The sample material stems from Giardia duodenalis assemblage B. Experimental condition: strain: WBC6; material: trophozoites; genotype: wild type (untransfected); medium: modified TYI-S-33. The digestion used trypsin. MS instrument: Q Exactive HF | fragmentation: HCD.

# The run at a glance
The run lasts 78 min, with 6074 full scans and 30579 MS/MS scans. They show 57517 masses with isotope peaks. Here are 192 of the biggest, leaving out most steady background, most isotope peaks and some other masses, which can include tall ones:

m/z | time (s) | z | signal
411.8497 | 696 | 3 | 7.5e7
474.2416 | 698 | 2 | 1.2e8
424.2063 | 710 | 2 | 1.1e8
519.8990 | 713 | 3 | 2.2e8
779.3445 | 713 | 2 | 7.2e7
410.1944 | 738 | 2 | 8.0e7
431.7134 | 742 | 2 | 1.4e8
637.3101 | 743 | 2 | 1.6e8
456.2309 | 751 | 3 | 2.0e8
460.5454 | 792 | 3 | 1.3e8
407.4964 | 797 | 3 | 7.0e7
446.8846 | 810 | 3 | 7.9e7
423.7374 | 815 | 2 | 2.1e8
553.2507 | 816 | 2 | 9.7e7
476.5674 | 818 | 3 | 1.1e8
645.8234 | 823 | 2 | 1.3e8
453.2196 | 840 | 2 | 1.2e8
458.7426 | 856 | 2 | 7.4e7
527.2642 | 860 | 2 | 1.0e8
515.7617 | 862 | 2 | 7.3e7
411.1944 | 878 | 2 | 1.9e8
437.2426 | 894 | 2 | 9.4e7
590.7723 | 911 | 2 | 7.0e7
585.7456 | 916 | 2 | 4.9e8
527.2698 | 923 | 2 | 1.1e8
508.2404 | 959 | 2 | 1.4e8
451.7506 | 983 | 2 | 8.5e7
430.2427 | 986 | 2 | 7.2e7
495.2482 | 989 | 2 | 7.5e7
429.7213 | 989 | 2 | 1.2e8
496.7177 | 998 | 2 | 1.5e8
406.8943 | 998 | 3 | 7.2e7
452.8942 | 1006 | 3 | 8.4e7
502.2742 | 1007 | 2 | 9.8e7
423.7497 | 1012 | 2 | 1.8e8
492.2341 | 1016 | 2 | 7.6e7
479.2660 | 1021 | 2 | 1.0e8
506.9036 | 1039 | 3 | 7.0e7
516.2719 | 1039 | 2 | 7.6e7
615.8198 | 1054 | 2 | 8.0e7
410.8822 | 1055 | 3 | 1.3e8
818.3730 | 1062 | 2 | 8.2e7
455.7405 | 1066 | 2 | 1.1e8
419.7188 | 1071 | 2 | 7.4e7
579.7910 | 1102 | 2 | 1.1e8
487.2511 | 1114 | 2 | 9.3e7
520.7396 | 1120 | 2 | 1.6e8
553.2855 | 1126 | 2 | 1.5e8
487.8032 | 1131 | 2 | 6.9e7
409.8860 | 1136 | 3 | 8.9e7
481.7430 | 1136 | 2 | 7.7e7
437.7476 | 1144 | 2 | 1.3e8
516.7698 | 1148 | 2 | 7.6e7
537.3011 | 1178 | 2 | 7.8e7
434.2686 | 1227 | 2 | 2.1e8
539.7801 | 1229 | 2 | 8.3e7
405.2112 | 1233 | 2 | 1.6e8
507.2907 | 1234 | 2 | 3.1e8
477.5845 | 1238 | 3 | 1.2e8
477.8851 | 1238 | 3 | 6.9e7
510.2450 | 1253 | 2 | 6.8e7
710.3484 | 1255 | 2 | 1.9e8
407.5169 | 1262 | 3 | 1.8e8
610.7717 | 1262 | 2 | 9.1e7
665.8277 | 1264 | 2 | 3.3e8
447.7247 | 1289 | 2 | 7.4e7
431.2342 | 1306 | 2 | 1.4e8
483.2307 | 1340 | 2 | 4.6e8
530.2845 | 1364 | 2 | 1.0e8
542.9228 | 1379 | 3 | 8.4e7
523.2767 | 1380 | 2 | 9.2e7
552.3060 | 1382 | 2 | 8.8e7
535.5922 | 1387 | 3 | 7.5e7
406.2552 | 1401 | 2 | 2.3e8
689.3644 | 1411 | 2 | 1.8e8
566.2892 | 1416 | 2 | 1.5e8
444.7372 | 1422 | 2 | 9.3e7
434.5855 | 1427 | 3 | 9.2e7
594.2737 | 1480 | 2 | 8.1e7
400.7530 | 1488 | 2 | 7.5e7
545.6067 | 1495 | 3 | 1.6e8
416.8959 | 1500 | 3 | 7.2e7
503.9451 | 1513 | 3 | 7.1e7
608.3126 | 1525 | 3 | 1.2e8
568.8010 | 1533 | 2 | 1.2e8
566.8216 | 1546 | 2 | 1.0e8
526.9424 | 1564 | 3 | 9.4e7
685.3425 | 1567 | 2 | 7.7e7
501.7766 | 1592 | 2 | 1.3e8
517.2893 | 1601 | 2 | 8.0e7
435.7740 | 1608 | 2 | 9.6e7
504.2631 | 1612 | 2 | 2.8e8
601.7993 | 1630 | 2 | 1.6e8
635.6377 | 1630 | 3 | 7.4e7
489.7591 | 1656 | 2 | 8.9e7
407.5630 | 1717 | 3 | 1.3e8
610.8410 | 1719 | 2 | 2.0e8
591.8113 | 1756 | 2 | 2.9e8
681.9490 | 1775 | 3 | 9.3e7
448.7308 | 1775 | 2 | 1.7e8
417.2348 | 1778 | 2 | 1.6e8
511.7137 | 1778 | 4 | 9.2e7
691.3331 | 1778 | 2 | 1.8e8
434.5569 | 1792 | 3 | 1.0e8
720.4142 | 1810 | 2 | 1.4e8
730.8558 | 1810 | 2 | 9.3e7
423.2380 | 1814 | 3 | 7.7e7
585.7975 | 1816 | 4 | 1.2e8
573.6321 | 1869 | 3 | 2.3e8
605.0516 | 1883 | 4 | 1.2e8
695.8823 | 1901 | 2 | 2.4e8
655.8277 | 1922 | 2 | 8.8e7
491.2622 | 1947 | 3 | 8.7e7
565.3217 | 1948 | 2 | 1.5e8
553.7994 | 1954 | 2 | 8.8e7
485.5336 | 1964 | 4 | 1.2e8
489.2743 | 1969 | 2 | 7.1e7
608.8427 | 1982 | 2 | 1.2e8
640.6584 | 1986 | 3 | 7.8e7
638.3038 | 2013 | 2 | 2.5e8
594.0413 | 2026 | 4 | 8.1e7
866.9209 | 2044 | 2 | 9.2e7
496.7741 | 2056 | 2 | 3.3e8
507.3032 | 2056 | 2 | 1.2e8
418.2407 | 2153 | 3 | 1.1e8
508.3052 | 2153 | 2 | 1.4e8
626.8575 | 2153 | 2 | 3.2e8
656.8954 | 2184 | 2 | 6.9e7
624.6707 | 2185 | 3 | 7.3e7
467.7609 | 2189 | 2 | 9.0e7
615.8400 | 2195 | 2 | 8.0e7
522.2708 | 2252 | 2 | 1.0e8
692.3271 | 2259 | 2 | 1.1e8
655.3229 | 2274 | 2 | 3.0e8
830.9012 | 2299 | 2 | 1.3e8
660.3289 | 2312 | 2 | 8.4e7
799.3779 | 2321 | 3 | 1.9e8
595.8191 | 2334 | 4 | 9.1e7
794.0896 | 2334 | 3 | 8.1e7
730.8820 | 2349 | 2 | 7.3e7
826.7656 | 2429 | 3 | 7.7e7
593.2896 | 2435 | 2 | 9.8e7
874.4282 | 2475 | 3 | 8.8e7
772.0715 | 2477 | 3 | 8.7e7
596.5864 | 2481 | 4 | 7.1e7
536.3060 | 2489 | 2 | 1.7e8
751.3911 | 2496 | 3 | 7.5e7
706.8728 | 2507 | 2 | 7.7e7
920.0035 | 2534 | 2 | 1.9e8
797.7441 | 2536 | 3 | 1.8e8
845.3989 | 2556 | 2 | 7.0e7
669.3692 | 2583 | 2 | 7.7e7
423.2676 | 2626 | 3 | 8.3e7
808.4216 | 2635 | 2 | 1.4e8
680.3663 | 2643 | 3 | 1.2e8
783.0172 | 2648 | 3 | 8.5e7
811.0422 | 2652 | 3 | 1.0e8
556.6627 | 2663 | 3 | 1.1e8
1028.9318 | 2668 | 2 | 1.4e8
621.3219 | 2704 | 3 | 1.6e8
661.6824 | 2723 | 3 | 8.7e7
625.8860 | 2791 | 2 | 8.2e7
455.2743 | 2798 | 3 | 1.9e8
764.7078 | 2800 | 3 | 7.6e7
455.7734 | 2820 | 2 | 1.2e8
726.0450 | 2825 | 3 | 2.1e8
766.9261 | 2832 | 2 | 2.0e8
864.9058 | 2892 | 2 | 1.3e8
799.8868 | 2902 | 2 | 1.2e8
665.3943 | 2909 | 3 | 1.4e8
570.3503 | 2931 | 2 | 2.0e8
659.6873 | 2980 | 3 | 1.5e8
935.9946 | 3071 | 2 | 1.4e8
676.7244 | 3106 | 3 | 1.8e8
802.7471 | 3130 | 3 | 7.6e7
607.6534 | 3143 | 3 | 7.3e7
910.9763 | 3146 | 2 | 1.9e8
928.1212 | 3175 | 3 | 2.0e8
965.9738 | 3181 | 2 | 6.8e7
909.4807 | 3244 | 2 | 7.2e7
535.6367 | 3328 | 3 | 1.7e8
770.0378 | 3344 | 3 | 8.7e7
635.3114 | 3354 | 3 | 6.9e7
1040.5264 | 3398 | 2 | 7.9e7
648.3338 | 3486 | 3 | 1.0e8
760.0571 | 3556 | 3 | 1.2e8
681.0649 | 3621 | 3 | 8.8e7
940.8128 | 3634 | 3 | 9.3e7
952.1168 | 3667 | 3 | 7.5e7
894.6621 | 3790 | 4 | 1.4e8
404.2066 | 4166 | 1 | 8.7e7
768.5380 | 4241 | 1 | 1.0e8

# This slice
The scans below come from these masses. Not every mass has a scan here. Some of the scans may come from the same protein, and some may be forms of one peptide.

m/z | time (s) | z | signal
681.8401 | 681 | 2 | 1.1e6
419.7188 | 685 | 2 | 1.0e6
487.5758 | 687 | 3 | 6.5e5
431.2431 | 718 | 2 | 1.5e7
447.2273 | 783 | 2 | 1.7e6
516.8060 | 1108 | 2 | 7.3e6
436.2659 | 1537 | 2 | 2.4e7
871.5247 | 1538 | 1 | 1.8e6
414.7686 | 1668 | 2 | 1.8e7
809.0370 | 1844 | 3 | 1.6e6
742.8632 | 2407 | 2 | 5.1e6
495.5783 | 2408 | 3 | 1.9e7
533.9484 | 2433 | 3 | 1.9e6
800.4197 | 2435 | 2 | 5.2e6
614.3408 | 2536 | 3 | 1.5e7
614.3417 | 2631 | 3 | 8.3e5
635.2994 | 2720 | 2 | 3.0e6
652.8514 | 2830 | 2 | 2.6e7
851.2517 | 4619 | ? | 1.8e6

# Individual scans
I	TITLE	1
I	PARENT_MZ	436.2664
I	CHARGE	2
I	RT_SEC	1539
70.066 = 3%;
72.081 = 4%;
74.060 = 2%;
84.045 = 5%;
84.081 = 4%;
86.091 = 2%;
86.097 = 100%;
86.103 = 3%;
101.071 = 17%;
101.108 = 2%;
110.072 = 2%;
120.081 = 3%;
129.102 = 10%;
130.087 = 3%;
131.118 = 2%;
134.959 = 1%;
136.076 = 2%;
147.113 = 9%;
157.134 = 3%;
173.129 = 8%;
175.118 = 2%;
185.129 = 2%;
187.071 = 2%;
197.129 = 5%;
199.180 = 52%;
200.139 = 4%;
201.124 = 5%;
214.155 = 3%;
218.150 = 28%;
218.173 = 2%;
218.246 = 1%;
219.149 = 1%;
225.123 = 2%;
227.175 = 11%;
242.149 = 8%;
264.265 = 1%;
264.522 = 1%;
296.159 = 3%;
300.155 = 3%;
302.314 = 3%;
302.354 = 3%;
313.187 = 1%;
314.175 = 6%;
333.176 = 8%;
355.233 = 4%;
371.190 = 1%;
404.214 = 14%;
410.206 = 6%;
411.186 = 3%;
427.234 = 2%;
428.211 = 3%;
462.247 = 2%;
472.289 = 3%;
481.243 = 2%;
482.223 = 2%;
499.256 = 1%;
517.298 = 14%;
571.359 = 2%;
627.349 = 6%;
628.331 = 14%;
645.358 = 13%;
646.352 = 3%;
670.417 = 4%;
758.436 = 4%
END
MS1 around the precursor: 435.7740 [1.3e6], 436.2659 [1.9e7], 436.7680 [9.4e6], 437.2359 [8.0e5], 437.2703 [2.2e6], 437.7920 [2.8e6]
Ranking:
  LLQIADAK, 99%
Protein: 60S ribosomal protein L7a (QR46_2865, A0A132NTZ9)
Annotated peaks:
147.113 y1
218.150 y2
333.176 y3
404.214 y4
517.298 y5
645.358 y6
758.436 y7
227.175 b2
355.233 b3
129.102 y1-18
130.087 y1-17
200.139 y2-18
201.124 y2-17
627.349 y6-18
628.331 y6-17
314.175 y6-18^2
199.180 a2
157.134 IA-28 internal
185.129 IA internal
187.071 AD internal
214.155 LQ-28 internal
242.149 LQ internal
300.155 IAD internal
313.187 QIA internal
371.190 IADA internal
428.211 QIAD internal
84.045 Imm-Q-17
84.081 Imm-K-17
86.097 Imm-L/I
101.071 Imm-Q
101.108 Imm-K

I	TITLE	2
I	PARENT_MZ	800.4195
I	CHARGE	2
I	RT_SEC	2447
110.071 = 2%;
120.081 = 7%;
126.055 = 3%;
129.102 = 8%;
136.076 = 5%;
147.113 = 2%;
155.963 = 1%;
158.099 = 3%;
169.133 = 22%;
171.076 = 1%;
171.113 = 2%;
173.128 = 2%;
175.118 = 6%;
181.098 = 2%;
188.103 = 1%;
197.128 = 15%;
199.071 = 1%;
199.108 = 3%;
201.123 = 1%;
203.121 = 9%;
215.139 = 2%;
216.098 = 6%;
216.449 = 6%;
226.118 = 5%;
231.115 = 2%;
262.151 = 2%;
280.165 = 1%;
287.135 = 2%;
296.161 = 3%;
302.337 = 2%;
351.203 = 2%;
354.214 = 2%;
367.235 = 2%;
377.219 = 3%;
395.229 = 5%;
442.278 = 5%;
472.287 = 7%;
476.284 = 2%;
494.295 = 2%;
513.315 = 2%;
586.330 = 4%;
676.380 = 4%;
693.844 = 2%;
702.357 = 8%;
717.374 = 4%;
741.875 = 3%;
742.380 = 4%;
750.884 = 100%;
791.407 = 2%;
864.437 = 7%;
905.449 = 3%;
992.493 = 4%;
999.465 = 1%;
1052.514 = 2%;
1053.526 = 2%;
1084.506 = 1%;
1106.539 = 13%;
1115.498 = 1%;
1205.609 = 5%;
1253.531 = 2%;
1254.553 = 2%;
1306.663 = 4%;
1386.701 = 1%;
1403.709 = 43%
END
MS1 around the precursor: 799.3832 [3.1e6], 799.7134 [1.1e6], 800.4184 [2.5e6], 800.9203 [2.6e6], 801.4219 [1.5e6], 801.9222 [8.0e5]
Ranking:
  VPPTVNQFMNPISR, 99%
Protein: 60S ribosomal protein L7a (QR46_2865, A0A132NTZ9)
Annotated peaks:
175.118 y1
262.151 y2
472.287 y4
586.330 y5
717.374 y6
864.437 y7
992.493 y8
1106.539 y9
1205.609 y10
1306.663 y11
1403.709 y12
702.357 y12^2
750.884 y13^2
197.128 b2
395.229 b4
494.295 b5
693.844 y12-17^2
741.875 y13-18^2
377.219 b4-18
476.284 b5-18
169.133 a2
367.235 a4
791.407 parent-18^2
171.113 PT-28 internal
173.128 TV-28 internal
181.098 PT-18 internal
199.108 PT internal
201.123 TV internal
296.161 PPT internal
120.081 Imm-F
742.380 y13-18^2 13C

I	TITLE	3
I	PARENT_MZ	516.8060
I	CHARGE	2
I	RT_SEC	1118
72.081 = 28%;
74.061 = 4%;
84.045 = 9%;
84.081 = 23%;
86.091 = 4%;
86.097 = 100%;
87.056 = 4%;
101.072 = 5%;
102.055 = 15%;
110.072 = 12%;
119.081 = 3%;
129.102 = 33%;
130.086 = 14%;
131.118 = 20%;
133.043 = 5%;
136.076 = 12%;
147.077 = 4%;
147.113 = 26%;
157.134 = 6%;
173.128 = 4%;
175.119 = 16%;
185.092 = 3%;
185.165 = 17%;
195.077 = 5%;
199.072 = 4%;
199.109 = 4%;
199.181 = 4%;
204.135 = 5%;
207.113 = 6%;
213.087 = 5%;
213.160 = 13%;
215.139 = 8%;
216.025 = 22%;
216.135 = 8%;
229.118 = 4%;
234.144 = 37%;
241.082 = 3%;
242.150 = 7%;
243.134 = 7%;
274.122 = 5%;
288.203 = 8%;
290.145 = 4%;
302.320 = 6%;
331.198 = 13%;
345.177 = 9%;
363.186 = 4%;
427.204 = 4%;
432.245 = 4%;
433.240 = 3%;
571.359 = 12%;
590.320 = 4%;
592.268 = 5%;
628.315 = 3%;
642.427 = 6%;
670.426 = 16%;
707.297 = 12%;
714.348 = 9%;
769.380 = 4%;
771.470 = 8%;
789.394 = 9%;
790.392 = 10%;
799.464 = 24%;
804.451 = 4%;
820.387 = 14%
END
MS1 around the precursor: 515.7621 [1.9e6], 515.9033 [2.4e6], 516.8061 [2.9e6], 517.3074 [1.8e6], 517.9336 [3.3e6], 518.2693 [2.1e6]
Ranking:
  RITSLVESK, 70%
Protein: 60S ribosomal protein L7a (QR46_2865, A0A132NTZ9), if the peptide is right
Annotated peaks:
147.113 y1
234.144 y2
363.186 y3
571.359 b5
670.426 b6
799.464 b7
129.102 y1-18
130.086 y1-17
216.135 y2-18
345.177 y3-18
642.427 a6
771.470 a7
72.081 Imm-V
74.061 Imm-T
84.045 Imm-E-18
84.081 Imm-K-17
86.097 Imm-L/I
102.055 Imm-E

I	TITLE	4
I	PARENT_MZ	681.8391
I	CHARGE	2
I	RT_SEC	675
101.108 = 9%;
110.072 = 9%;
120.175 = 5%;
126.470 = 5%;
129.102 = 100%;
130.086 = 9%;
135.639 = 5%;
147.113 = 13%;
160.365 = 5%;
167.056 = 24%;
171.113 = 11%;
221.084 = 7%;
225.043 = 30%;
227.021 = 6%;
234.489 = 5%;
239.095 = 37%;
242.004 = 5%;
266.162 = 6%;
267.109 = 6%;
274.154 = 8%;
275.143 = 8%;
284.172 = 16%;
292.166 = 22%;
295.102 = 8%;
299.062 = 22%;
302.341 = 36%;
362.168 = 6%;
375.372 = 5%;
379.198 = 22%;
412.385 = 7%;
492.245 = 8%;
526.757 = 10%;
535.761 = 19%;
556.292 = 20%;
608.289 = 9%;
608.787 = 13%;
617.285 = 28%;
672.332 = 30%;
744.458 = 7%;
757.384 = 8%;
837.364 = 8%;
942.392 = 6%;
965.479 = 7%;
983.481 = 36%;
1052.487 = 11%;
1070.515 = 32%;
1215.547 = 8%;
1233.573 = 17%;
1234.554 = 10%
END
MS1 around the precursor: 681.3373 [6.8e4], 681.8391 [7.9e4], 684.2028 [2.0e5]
Ranking:
  KYSPESKEEHK as its M+1 isotope, 99%
Protein: 60S ribosomal protein L7a (QR46_2865, A0A132NTZ9)
Annotated peaks:
147.113 y1
284.172 y2
757.384 y6
983.481 y8
492.245 y8^2
1070.515 y9
535.761 y9^2
1233.573 y10
617.285 y10^2
292.166 b2
379.198 b3
608.289 b10^2
129.102 y1-18
130.086 y1-17
266.162 y2-18
965.479 y8-18
1052.487 y9-18
526.757 y9-18^2
608.787 y10-17^2
274.154 b2-18
275.143 b2-17
362.168 b3-17
101.108 a1
672.332 parent-18^2
267.109 EH internal
110.072 Imm-H

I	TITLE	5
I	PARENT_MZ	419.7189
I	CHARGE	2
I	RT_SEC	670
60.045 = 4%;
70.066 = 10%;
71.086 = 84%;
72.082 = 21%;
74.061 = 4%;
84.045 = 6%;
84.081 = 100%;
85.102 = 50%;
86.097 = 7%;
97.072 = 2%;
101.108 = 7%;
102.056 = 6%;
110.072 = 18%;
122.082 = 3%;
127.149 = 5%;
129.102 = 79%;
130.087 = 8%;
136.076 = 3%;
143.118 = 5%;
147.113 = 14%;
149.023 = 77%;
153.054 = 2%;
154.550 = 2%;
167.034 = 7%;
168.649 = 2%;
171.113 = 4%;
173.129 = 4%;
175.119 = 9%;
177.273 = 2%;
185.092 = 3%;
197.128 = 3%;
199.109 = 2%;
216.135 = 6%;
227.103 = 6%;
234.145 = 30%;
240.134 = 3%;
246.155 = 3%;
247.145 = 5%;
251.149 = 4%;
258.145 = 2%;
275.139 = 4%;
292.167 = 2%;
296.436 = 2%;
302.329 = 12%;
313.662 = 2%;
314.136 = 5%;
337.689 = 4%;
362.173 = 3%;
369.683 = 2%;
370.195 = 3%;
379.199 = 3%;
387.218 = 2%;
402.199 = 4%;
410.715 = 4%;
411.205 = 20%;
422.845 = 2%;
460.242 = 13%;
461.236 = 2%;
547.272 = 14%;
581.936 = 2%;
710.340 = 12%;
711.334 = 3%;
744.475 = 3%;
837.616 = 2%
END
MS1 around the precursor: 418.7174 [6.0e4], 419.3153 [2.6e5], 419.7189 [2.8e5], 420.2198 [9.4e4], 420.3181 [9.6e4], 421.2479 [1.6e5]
Ranking:
  KYSPESK, 99%
Protein: 60S ribosomal protein L7a (QR46_2865, A0A132NTZ9)
Annotated peaks:
147.113 y1
234.145 y2
460.242 y4
547.272 y5
710.340 y6
292.167 b2
379.199 b3
129.102 y1-18
130.087 y1-17
216.135 y2-18
275.139 b2-17
362.173 b3-17
101.108 a1
410.715 parent-18^2
411.205 parent-17^2
314.136 SPE internal
60.045 Imm-S
70.066 Imm-P
84.045 Imm-E-18
84.081 Imm-K-17
102.056 Imm-E
136.076 Imm-Y

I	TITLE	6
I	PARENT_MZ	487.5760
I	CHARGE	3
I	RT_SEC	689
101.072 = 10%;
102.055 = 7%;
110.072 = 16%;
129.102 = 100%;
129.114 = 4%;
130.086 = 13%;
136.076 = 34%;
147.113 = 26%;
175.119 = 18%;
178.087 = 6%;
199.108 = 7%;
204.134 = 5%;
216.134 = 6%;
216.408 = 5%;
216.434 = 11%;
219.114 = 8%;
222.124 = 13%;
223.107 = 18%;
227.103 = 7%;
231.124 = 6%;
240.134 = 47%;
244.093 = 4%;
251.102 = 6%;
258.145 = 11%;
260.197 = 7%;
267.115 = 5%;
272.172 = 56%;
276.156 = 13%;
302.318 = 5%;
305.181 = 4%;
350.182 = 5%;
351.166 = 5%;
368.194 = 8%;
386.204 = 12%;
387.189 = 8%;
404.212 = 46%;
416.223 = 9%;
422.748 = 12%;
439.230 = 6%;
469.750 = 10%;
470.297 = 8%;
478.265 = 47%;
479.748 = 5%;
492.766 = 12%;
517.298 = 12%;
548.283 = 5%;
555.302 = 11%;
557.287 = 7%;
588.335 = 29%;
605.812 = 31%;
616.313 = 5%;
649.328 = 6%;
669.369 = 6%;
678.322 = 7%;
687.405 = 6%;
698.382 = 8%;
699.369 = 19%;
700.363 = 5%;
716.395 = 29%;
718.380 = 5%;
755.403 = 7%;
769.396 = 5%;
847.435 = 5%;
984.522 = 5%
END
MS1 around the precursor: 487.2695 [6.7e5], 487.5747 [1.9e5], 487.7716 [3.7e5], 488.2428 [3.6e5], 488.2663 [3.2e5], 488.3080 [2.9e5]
Ranking:
  YSPESKEEHKAR, 99%
Protein: 60S ribosomal protein L7a (QR46_2865, A0A132NTZ9)
Annotated peaks:
175.119 y1
769.396 y6
984.522 y8
492.766 y8^2
557.287 y9^2
605.812 y10^2
649.328 y11^2
251.102 b2
548.283 y9-18^2
223.107 a2
102.055 Imm-E
110.072 Imm-H
129.114 Imm-R
136.076 Imm-Y
Probably mixed in: EKQALQEK (2+), giving y1 147.113, b2 258.145, y2 276.156, b3 386.204, y3 404.212, y4 517.298, y5 588.335, b6 698.382, y6 716.395

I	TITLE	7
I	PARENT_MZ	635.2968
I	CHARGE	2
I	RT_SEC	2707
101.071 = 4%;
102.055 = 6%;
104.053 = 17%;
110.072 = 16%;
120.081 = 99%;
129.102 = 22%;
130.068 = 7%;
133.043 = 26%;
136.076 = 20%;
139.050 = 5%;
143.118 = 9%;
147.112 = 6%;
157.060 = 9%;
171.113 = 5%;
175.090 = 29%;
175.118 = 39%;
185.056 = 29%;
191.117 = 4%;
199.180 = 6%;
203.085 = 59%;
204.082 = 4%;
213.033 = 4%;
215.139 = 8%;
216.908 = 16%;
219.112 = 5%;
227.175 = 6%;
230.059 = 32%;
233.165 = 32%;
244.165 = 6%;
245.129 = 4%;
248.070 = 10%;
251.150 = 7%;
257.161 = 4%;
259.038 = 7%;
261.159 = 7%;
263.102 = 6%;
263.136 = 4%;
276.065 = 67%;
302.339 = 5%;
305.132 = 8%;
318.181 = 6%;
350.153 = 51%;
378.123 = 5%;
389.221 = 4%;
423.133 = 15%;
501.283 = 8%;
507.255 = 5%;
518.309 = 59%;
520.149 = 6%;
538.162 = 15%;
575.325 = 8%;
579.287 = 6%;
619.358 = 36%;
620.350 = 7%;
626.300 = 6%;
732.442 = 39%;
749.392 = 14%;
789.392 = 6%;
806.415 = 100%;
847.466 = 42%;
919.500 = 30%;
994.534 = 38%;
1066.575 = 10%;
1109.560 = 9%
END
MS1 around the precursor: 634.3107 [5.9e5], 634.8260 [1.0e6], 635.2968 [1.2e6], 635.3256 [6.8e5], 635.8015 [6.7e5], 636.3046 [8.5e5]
Ranking:
  C[Carbamidomethyl]DFDLTPFVR, 90%
Protein: 60S ribosomal protein L7a (QR46_2865, A0A132NTZ9)
Annotated peaks:
175.118 y1
518.309 y4
619.358 y5
732.442 y6
847.466 y7
994.534 y8
1109.560 y9
276.065 b2
423.133 b3
538.162 b4
257.161 y2-17
501.283 y4-17
520.149 b4-18
133.043 a1
248.070 a2
626.300 parent-18^2
215.139 LT internal
245.129 PF internal
263.102 DF internal
120.081 Imm-F

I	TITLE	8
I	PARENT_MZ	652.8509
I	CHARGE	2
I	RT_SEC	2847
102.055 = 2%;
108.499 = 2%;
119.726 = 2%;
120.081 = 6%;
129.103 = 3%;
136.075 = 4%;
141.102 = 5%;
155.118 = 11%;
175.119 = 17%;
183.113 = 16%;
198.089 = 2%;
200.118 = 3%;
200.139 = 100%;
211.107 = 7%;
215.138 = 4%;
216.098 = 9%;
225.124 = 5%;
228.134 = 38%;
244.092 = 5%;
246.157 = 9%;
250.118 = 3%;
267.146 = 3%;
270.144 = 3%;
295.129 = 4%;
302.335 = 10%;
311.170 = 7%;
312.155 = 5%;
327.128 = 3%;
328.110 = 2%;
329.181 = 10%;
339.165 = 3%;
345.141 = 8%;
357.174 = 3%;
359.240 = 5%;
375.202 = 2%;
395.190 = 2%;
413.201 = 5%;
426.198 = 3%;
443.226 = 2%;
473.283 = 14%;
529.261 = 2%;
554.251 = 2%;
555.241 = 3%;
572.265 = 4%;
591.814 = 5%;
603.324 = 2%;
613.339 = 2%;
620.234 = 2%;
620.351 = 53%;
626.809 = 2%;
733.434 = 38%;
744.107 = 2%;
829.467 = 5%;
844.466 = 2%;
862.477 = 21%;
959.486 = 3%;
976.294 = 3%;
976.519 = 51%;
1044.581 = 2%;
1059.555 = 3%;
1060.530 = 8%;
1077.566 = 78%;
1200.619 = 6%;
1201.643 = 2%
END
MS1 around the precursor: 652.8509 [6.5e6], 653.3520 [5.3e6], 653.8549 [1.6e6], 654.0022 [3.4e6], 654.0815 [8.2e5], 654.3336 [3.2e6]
Ranking:
  NLTNEIFNLAR, 99%
Protein: 60S ribosomal protein L7a (QR46_2865, A0A132NTZ9)
Annotated peaks:
175.119 y1
246.157 y2
359.240 y3
473.283 y4
620.351 y5
733.434 y6
862.477 y7
976.519 y8
1077.566 y9
228.134 b2
329.181 b3
443.226 b4
572.265 b5
1059.555 b9
603.324 y5-17
844.466 y7-18
959.486 y8-17
211.107 b2-17
311.170 b3-18
312.155 b3-17
426.198 b4-17
554.251 b5-18
555.241 b5-17
200.139 a2
198.089 TN-18 internal
215.138 LT internal
216.098 TN internal
244.092 NE internal
327.128 TNE-18 internal
339.165 NEI-18 internal
345.141 TNE internal
357.174 NEI internal
375.202 IFN internal
102.055 Imm-E
120.081 Imm-F

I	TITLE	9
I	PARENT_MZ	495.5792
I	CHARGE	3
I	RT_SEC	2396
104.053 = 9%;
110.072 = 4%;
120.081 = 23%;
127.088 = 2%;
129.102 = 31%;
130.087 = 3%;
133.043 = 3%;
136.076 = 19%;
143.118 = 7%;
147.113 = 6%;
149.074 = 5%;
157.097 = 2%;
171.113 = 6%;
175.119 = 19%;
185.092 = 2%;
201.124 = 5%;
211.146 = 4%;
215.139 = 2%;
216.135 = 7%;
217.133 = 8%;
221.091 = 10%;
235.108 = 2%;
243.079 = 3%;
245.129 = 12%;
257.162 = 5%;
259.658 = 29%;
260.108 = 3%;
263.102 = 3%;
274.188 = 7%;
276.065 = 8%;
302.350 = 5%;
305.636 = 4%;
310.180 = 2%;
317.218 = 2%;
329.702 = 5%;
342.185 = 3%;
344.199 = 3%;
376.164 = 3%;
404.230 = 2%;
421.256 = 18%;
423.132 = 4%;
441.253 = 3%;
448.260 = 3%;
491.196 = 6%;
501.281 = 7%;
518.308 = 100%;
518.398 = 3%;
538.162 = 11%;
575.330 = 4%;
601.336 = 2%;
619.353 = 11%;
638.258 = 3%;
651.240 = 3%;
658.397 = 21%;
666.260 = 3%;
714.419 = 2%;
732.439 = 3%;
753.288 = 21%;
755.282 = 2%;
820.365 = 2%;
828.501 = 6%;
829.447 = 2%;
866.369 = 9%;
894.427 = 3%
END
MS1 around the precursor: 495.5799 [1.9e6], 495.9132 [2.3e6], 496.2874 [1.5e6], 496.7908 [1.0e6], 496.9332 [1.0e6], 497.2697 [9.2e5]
Against scan 7, this peptide measures about 215.14 Da heavier. Shared peaks include scan 7's y1, y4, y5 and y6. Shifted by that mass: that scan's b2 to 491.196 (b4 here), b3 to 638.258 (b5 here), b4 to 753.288 (b6 here).
Ranking:
  SKC[Carbamidomethyl]DFDLTPFVR, 99%
Protein: 60S ribosomal protein L7a (QR46_2865, A0A132NTZ9)
Annotated peaks:
175.119 y1
274.188 y2
421.256 y3
518.308 y4
259.658 y4^2
619.353 y5
310.180 y5^2
732.439 y6
216.135 b2
376.164 b3
491.196 b4
638.258 b5
753.288 b6
866.369 b7
257.162 y2-17
404.230 y3-17
501.281 y4-17
215.139 LT internal
217.133 PF-28 internal
235.108 DF-28 internal
245.129 PF internal
263.102 DF internal
276.065 C[Carbamidomethyl]D internal
344.199 PFV internal
423.132 C[Carbamidomethyl]DF internal
538.162 C[Carbamidomethyl]DFD internal
120.081 Imm-F
133.043 Imm-C(cam)
Probably mixed in: YGLPLMVAK (2+), giving y1 147.113, b2 221.091, y3 317.218, y4 448.260, y6 658.397, y8 828.501

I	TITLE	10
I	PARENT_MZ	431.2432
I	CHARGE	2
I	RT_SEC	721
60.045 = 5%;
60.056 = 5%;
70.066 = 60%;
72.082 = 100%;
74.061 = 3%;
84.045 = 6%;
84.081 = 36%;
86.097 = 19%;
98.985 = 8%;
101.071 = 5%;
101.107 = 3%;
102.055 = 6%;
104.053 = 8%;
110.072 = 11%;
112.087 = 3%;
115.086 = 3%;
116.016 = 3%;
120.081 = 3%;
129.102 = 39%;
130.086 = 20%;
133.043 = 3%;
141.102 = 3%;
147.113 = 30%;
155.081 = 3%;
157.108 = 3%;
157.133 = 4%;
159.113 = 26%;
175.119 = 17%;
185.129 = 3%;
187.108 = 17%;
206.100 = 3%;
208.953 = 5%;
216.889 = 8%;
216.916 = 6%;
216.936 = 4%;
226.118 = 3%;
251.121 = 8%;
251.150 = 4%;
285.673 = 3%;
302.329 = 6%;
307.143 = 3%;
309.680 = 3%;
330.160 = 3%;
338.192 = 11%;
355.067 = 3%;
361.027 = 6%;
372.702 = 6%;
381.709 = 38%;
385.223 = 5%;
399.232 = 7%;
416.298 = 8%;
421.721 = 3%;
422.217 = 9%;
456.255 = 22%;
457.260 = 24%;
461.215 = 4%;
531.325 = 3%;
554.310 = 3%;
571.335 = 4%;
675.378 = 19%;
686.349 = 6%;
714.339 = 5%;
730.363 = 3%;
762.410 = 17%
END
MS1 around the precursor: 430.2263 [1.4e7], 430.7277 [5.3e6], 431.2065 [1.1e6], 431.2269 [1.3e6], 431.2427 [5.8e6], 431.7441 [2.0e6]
Ranking:
  VSGSDIKR, 99%
Protein: 60S ribosomal protein L7a (QR46_2865, A0A132NTZ9)
Annotated peaks:
175.119 y1
416.298 y3
531.325 y4
309.680 y5^2
675.378 y6
338.192 y6^2
762.410 y7
381.709 y7^2
187.108 b2
157.108 y1-18
372.702 y7-18^2
226.118 b3-18
159.113 a2
60.045 Imm-S
72.082 Imm-V
84.081 Imm-K-17
86.097 Imm-L/I
101.107 Imm-K
112.087 Imm-R-17

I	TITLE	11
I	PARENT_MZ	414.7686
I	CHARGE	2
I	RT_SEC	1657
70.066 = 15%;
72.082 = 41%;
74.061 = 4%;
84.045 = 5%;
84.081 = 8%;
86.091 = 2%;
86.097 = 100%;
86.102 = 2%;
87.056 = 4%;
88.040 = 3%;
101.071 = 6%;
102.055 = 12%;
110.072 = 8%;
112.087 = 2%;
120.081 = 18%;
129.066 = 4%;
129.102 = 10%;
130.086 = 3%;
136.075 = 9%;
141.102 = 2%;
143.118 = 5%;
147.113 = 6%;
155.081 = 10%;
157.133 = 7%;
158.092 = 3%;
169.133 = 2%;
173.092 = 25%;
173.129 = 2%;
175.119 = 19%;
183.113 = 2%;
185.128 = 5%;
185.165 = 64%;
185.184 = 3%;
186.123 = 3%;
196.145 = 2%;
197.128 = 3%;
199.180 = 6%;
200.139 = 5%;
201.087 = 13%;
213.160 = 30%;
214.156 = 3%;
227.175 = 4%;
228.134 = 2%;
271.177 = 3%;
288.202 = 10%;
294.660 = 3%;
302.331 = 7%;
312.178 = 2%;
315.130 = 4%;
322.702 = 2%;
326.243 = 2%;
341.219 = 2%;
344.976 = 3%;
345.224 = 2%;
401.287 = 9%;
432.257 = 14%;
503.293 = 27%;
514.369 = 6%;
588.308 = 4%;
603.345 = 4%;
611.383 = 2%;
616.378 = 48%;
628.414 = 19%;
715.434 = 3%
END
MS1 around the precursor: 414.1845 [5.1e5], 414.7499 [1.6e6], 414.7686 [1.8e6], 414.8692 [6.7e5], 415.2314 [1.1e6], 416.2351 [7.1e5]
Ranking:
  LVIASGIR, 99%
Protein: 60S ribosomal protein L7a (QR46_2865, A0A132NTZ9)
Annotated peaks:
175.119 y1
288.202 y2
345.224 y3
432.257 y4
503.293 y5
616.378 y6
213.160 b2
326.243 b3
158.092 y1-17
271.177 y2-17
185.165 a2
157.133 IA-28 internal
185.128 IA internal
72.082 Imm-V
86.097 Imm-L/I
112.087 Imm-R-17
Probably mixed in: AENLLLR (2+), giving b2 201.087, b3 315.130, y3 401.287, y4 514.369, y5 628.414

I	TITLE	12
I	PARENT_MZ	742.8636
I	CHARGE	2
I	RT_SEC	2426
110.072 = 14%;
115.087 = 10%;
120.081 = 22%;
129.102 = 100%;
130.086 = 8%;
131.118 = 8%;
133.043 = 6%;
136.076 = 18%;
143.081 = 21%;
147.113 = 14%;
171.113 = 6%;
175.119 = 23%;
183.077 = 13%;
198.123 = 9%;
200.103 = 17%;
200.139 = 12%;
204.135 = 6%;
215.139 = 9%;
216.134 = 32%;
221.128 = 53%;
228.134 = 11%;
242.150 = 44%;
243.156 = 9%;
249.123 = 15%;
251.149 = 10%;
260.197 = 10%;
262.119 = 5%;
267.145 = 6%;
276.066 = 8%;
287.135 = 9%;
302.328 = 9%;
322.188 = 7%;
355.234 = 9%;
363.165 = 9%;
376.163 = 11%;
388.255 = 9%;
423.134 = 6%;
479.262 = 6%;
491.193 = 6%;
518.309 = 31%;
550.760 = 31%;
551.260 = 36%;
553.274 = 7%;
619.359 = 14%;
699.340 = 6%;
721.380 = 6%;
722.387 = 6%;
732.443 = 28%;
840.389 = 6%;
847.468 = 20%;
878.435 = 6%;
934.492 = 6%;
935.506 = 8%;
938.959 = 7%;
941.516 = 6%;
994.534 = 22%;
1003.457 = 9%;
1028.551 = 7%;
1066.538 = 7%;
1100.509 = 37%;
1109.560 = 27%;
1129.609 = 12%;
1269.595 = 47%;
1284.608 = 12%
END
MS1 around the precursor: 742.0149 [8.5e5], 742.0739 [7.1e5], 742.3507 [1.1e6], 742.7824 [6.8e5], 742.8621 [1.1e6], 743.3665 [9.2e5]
The same neutral mass as scan 9, in a different charge state. Recurring here: scan 9's b2, b3, b4, y1, y4, y5 and y6.
Ranking:
  SKC[Carbamidomethyl]DFDLTPFVR, 99%
Protein: 60S ribosomal protein L7a (QR46_2865, A0A132NTZ9)
Annotated peaks:
175.119 y1
518.309 y4
619.359 y5
732.443 y6
847.468 y7
994.534 y8
1109.560 y9
1269.595 y10
699.340 y11^2
216.134 b2
376.163 b3
491.193 b4
198.123 b2-18
423.134 C[Carbamidomethyl]DF internal
120.081 Imm-F
133.043 Imm-C(cam)

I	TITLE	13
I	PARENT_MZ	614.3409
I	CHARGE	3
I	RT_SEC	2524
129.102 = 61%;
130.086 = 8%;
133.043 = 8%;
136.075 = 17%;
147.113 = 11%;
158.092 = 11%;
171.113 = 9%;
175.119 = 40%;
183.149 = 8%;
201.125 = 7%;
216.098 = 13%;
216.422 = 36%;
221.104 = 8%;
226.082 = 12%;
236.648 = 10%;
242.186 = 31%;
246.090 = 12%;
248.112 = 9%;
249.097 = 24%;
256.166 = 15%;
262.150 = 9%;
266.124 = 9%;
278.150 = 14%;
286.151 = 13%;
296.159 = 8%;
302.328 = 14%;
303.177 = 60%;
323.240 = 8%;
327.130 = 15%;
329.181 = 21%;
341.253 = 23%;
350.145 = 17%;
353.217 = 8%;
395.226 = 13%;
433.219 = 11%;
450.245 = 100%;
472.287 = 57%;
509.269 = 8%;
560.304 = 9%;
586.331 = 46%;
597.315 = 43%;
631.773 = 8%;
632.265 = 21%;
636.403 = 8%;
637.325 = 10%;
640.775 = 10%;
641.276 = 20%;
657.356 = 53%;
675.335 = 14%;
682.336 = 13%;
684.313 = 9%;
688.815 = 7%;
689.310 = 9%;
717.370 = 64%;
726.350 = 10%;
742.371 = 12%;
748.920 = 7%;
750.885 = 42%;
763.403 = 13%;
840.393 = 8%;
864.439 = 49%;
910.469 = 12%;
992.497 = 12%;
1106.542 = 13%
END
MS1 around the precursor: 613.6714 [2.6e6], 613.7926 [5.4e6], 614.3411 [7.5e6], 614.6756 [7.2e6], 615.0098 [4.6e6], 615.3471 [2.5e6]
Relative to scan 2, this peptide measures about 241.18 Da heavier. The peaks in common include that scan's y2, y4, y5, y6, y7, y8, y9 and y13^2. Shifted by that mass: scan 2's b4 to 636.403 (b6 here).
Ranking:
  LKVPPTVNQFMNPISR, 99%
Protein: 60S ribosomal protein L7a (QR46_2865, A0A132NTZ9)
Annotated peaks:
175.119 y1
262.150 y2
472.287 y4
236.648 y4^2
586.331 y5
717.370 y6
864.439 y7
992.497 y8
1106.542 y9
750.885 y13^2
242.186 b2
341.253 b3
636.403 b6
158.092 y1-17
742.371 y13-17^2
323.240 b3-18
278.150 PPT-18 internal
296.159 PPT internal
395.226 VPPT internal
509.269 PPTVN internal
637.325 PPTVNQ internal

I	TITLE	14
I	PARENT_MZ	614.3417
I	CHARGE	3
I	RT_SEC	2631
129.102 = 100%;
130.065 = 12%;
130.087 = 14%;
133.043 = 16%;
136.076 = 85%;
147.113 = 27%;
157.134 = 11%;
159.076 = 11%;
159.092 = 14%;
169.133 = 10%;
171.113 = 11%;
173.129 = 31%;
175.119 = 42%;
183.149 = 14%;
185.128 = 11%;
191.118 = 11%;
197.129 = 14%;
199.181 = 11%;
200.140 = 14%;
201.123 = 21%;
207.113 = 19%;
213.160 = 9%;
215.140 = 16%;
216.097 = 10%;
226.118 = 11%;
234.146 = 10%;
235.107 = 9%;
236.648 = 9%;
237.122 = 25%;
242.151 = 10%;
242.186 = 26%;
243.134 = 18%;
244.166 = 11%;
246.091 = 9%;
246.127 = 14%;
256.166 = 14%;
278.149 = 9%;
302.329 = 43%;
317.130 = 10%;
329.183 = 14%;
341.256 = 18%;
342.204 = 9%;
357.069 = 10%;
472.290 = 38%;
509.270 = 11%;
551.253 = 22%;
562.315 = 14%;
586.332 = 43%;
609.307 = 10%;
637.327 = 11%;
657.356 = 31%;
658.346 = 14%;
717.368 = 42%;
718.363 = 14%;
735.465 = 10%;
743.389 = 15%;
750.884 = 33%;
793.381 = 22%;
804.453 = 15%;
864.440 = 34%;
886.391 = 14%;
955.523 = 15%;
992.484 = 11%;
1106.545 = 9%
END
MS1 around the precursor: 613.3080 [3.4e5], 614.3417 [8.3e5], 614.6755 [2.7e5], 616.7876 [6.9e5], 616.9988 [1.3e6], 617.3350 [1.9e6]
The same precursor as scan 13, but 2 min later. The peaks in common include that scan's y4, y4^2, y5, y6, y7, y8, y9 and y13^2.
Ranking:
  LKVPPTVNQFMNPISR, 99%
Protein: 60S ribosomal protein L7a (QR46_2865, A0A132NTZ9)
Annotated peaks:
175.119 y1
472.290 y4
236.648 y4^2
586.332 y5
717.368 y6
864.440 y7
992.484 y8
1106.545 y9
750.884 y13^2
242.186 b2
341.256 b3
735.465 b7
509.270 PPTVN internal
637.327 PPTVNQ internal

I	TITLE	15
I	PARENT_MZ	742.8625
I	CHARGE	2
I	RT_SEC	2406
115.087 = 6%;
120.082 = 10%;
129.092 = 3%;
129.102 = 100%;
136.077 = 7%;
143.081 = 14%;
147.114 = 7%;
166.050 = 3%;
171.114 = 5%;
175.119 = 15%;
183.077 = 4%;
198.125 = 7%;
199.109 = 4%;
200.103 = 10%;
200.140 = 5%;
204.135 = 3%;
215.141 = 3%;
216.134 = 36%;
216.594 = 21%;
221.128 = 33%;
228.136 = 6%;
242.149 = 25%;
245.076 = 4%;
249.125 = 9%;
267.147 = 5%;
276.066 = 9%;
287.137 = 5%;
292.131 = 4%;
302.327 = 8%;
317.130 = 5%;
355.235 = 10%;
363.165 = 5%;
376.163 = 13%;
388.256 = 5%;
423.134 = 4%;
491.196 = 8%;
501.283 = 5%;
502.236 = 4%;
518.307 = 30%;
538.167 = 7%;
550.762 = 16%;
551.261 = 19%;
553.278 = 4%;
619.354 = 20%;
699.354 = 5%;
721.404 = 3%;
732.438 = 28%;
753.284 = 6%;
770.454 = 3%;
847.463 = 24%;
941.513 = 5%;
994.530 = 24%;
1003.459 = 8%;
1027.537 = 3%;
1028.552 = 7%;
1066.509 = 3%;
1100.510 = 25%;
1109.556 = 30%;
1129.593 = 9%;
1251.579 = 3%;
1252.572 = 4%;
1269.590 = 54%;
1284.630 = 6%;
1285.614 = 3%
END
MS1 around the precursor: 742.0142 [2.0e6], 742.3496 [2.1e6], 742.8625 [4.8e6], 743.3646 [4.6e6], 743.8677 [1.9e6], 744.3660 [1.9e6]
Same precursor as scan 12 and at about the same time. Recurring here: scan 12's y4, y5, y6, y7, y8, y9, y10 and y11^2.
Ranking:
  SKC[Carbamidomethyl]DFDLTPFVR, 99%
Protein: 60S ribosomal protein L7a (QR46_2865, A0A132NTZ9)
Annotated peaks:
175.119 y1
518.307 y4
619.354 y5
732.438 y6
847.463 y7
994.530 y8
1109.556 y9
1269.590 y10
699.354 y11^2
216.134 b2
376.163 b3
491.196 b4
753.284 b6
501.283 y4-17
1251.579 y10-18
1252.572 y10-17
198.125 b2-18
199.109 b2-17
276.066 C[Carbamidomethyl]D internal
423.134 C[Carbamidomethyl]DF internal
120.082 Imm-F

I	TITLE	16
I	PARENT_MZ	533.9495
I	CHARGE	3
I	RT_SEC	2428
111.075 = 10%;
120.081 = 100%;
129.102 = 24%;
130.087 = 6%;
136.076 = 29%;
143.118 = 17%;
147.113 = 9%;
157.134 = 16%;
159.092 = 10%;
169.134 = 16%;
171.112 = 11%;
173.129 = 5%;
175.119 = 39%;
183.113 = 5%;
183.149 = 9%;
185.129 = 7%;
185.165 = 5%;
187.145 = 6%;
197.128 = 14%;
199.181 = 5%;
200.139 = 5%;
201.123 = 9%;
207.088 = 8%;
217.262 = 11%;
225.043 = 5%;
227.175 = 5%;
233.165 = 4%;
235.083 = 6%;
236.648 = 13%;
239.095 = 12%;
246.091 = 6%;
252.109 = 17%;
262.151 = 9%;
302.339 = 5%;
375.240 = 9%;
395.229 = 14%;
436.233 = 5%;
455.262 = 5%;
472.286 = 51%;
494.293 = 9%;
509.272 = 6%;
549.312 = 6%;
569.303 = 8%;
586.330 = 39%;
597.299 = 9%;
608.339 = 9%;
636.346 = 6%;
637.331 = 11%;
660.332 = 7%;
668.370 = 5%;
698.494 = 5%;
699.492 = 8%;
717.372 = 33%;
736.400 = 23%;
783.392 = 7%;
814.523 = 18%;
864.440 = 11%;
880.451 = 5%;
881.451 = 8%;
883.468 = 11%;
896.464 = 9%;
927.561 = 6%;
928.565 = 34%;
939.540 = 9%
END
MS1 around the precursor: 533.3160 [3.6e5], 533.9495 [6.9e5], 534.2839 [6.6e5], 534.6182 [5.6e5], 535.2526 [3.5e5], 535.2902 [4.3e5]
Same neutral mass as scan 2, in a different charge state and at about the same time. Shared peaks include that scan's b4, b5, y1, y2, y4, y5, y6 and y7.
Ranking:
  VPPTVNQFMNPISR, 99%
Protein: 60S ribosomal protein L7a (QR46_2865, A0A132NTZ9)
Annotated peaks:
175.119 y1
262.151 y2
472.286 y4
236.648 y4^2
586.330 y5
717.372 y6
864.440 y7
197.128 b2
395.229 b4
494.293 b5
608.339 b6
736.400 b7
883.468 b8
455.262 y4-17
569.303 y5-17
169.134 a2
173.129 TV-28 internal
183.113 TV-18 internal
201.123 TV internal
246.091 MN internal
509.272 PPTVN internal
637.331 PPTVNQ internal
120.081 Imm-F

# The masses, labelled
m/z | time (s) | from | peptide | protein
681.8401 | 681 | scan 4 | KYSPESKEEHK as its M+1 isotope | 60S ribosomal protein L7a (A0A132NTZ9)
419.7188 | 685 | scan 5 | KYSPESK | 60S ribosomal protein L7a (A0A132NTZ9)
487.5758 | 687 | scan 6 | YSPESKEEHKAR | 60S ribosomal protein L7a (A0A132NTZ9)
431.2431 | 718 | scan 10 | VSGSDIKR | 60S ribosomal protein L7a (A0A132NTZ9)
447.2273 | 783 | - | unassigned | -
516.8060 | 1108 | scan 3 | RITSLVESK (uncertain) | 60S ribosomal protein L7a (A0A132NTZ9), if the peptide is right
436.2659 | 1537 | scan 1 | LLQIADAK | 60S ribosomal protein L7a (A0A132NTZ9)
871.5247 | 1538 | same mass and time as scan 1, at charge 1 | LLQIADAK | 60S ribosomal protein L7a (A0A132NTZ9)
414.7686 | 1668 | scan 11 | LVIASGIR | 60S ribosomal protein L7a (A0A132NTZ9)
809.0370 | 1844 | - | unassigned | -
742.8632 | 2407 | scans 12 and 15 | SKC[Carbamidomethyl]DFDLTPFVR | 60S ribosomal protein L7a (A0A132NTZ9)
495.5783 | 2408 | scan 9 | SKC[Carbamidomethyl]DFDLTPFVR | 60S ribosomal protein L7a (A0A132NTZ9)
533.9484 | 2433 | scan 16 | VPPTVNQFMNPISR | 60S ribosomal protein L7a (A0A132NTZ9)
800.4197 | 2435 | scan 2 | VPPTVNQFMNPISR | 60S ribosomal protein L7a (A0A132NTZ9)
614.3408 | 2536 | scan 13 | LKVPPTVNQFMNPISR | 60S ribosomal protein L7a (A0A132NTZ9)
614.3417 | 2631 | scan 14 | LKVPPTVNQFMNPISR | 60S ribosomal protein L7a (A0A132NTZ9)
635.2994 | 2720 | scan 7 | C[Carbamidomethyl]DFDLTPFVR | 60S ribosomal protein L7a (A0A132NTZ9)
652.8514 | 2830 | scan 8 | NLTNEIFNLAR | 60S ribosomal protein L7a (A0A132NTZ9)
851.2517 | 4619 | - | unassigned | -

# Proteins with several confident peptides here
- Scans 1, 2, 4, 5, 6, 7, 8, 9, 10, 11, 12, 13, 14, 15 and 16: 11 peptides of 60S ribosomal protein L7a (QR46_2865, A0A132NTZ9). These scans cover residues 4-11, 22-33, 51-98 and 111-118 of its 152 residues. Scan 3 may belong here too.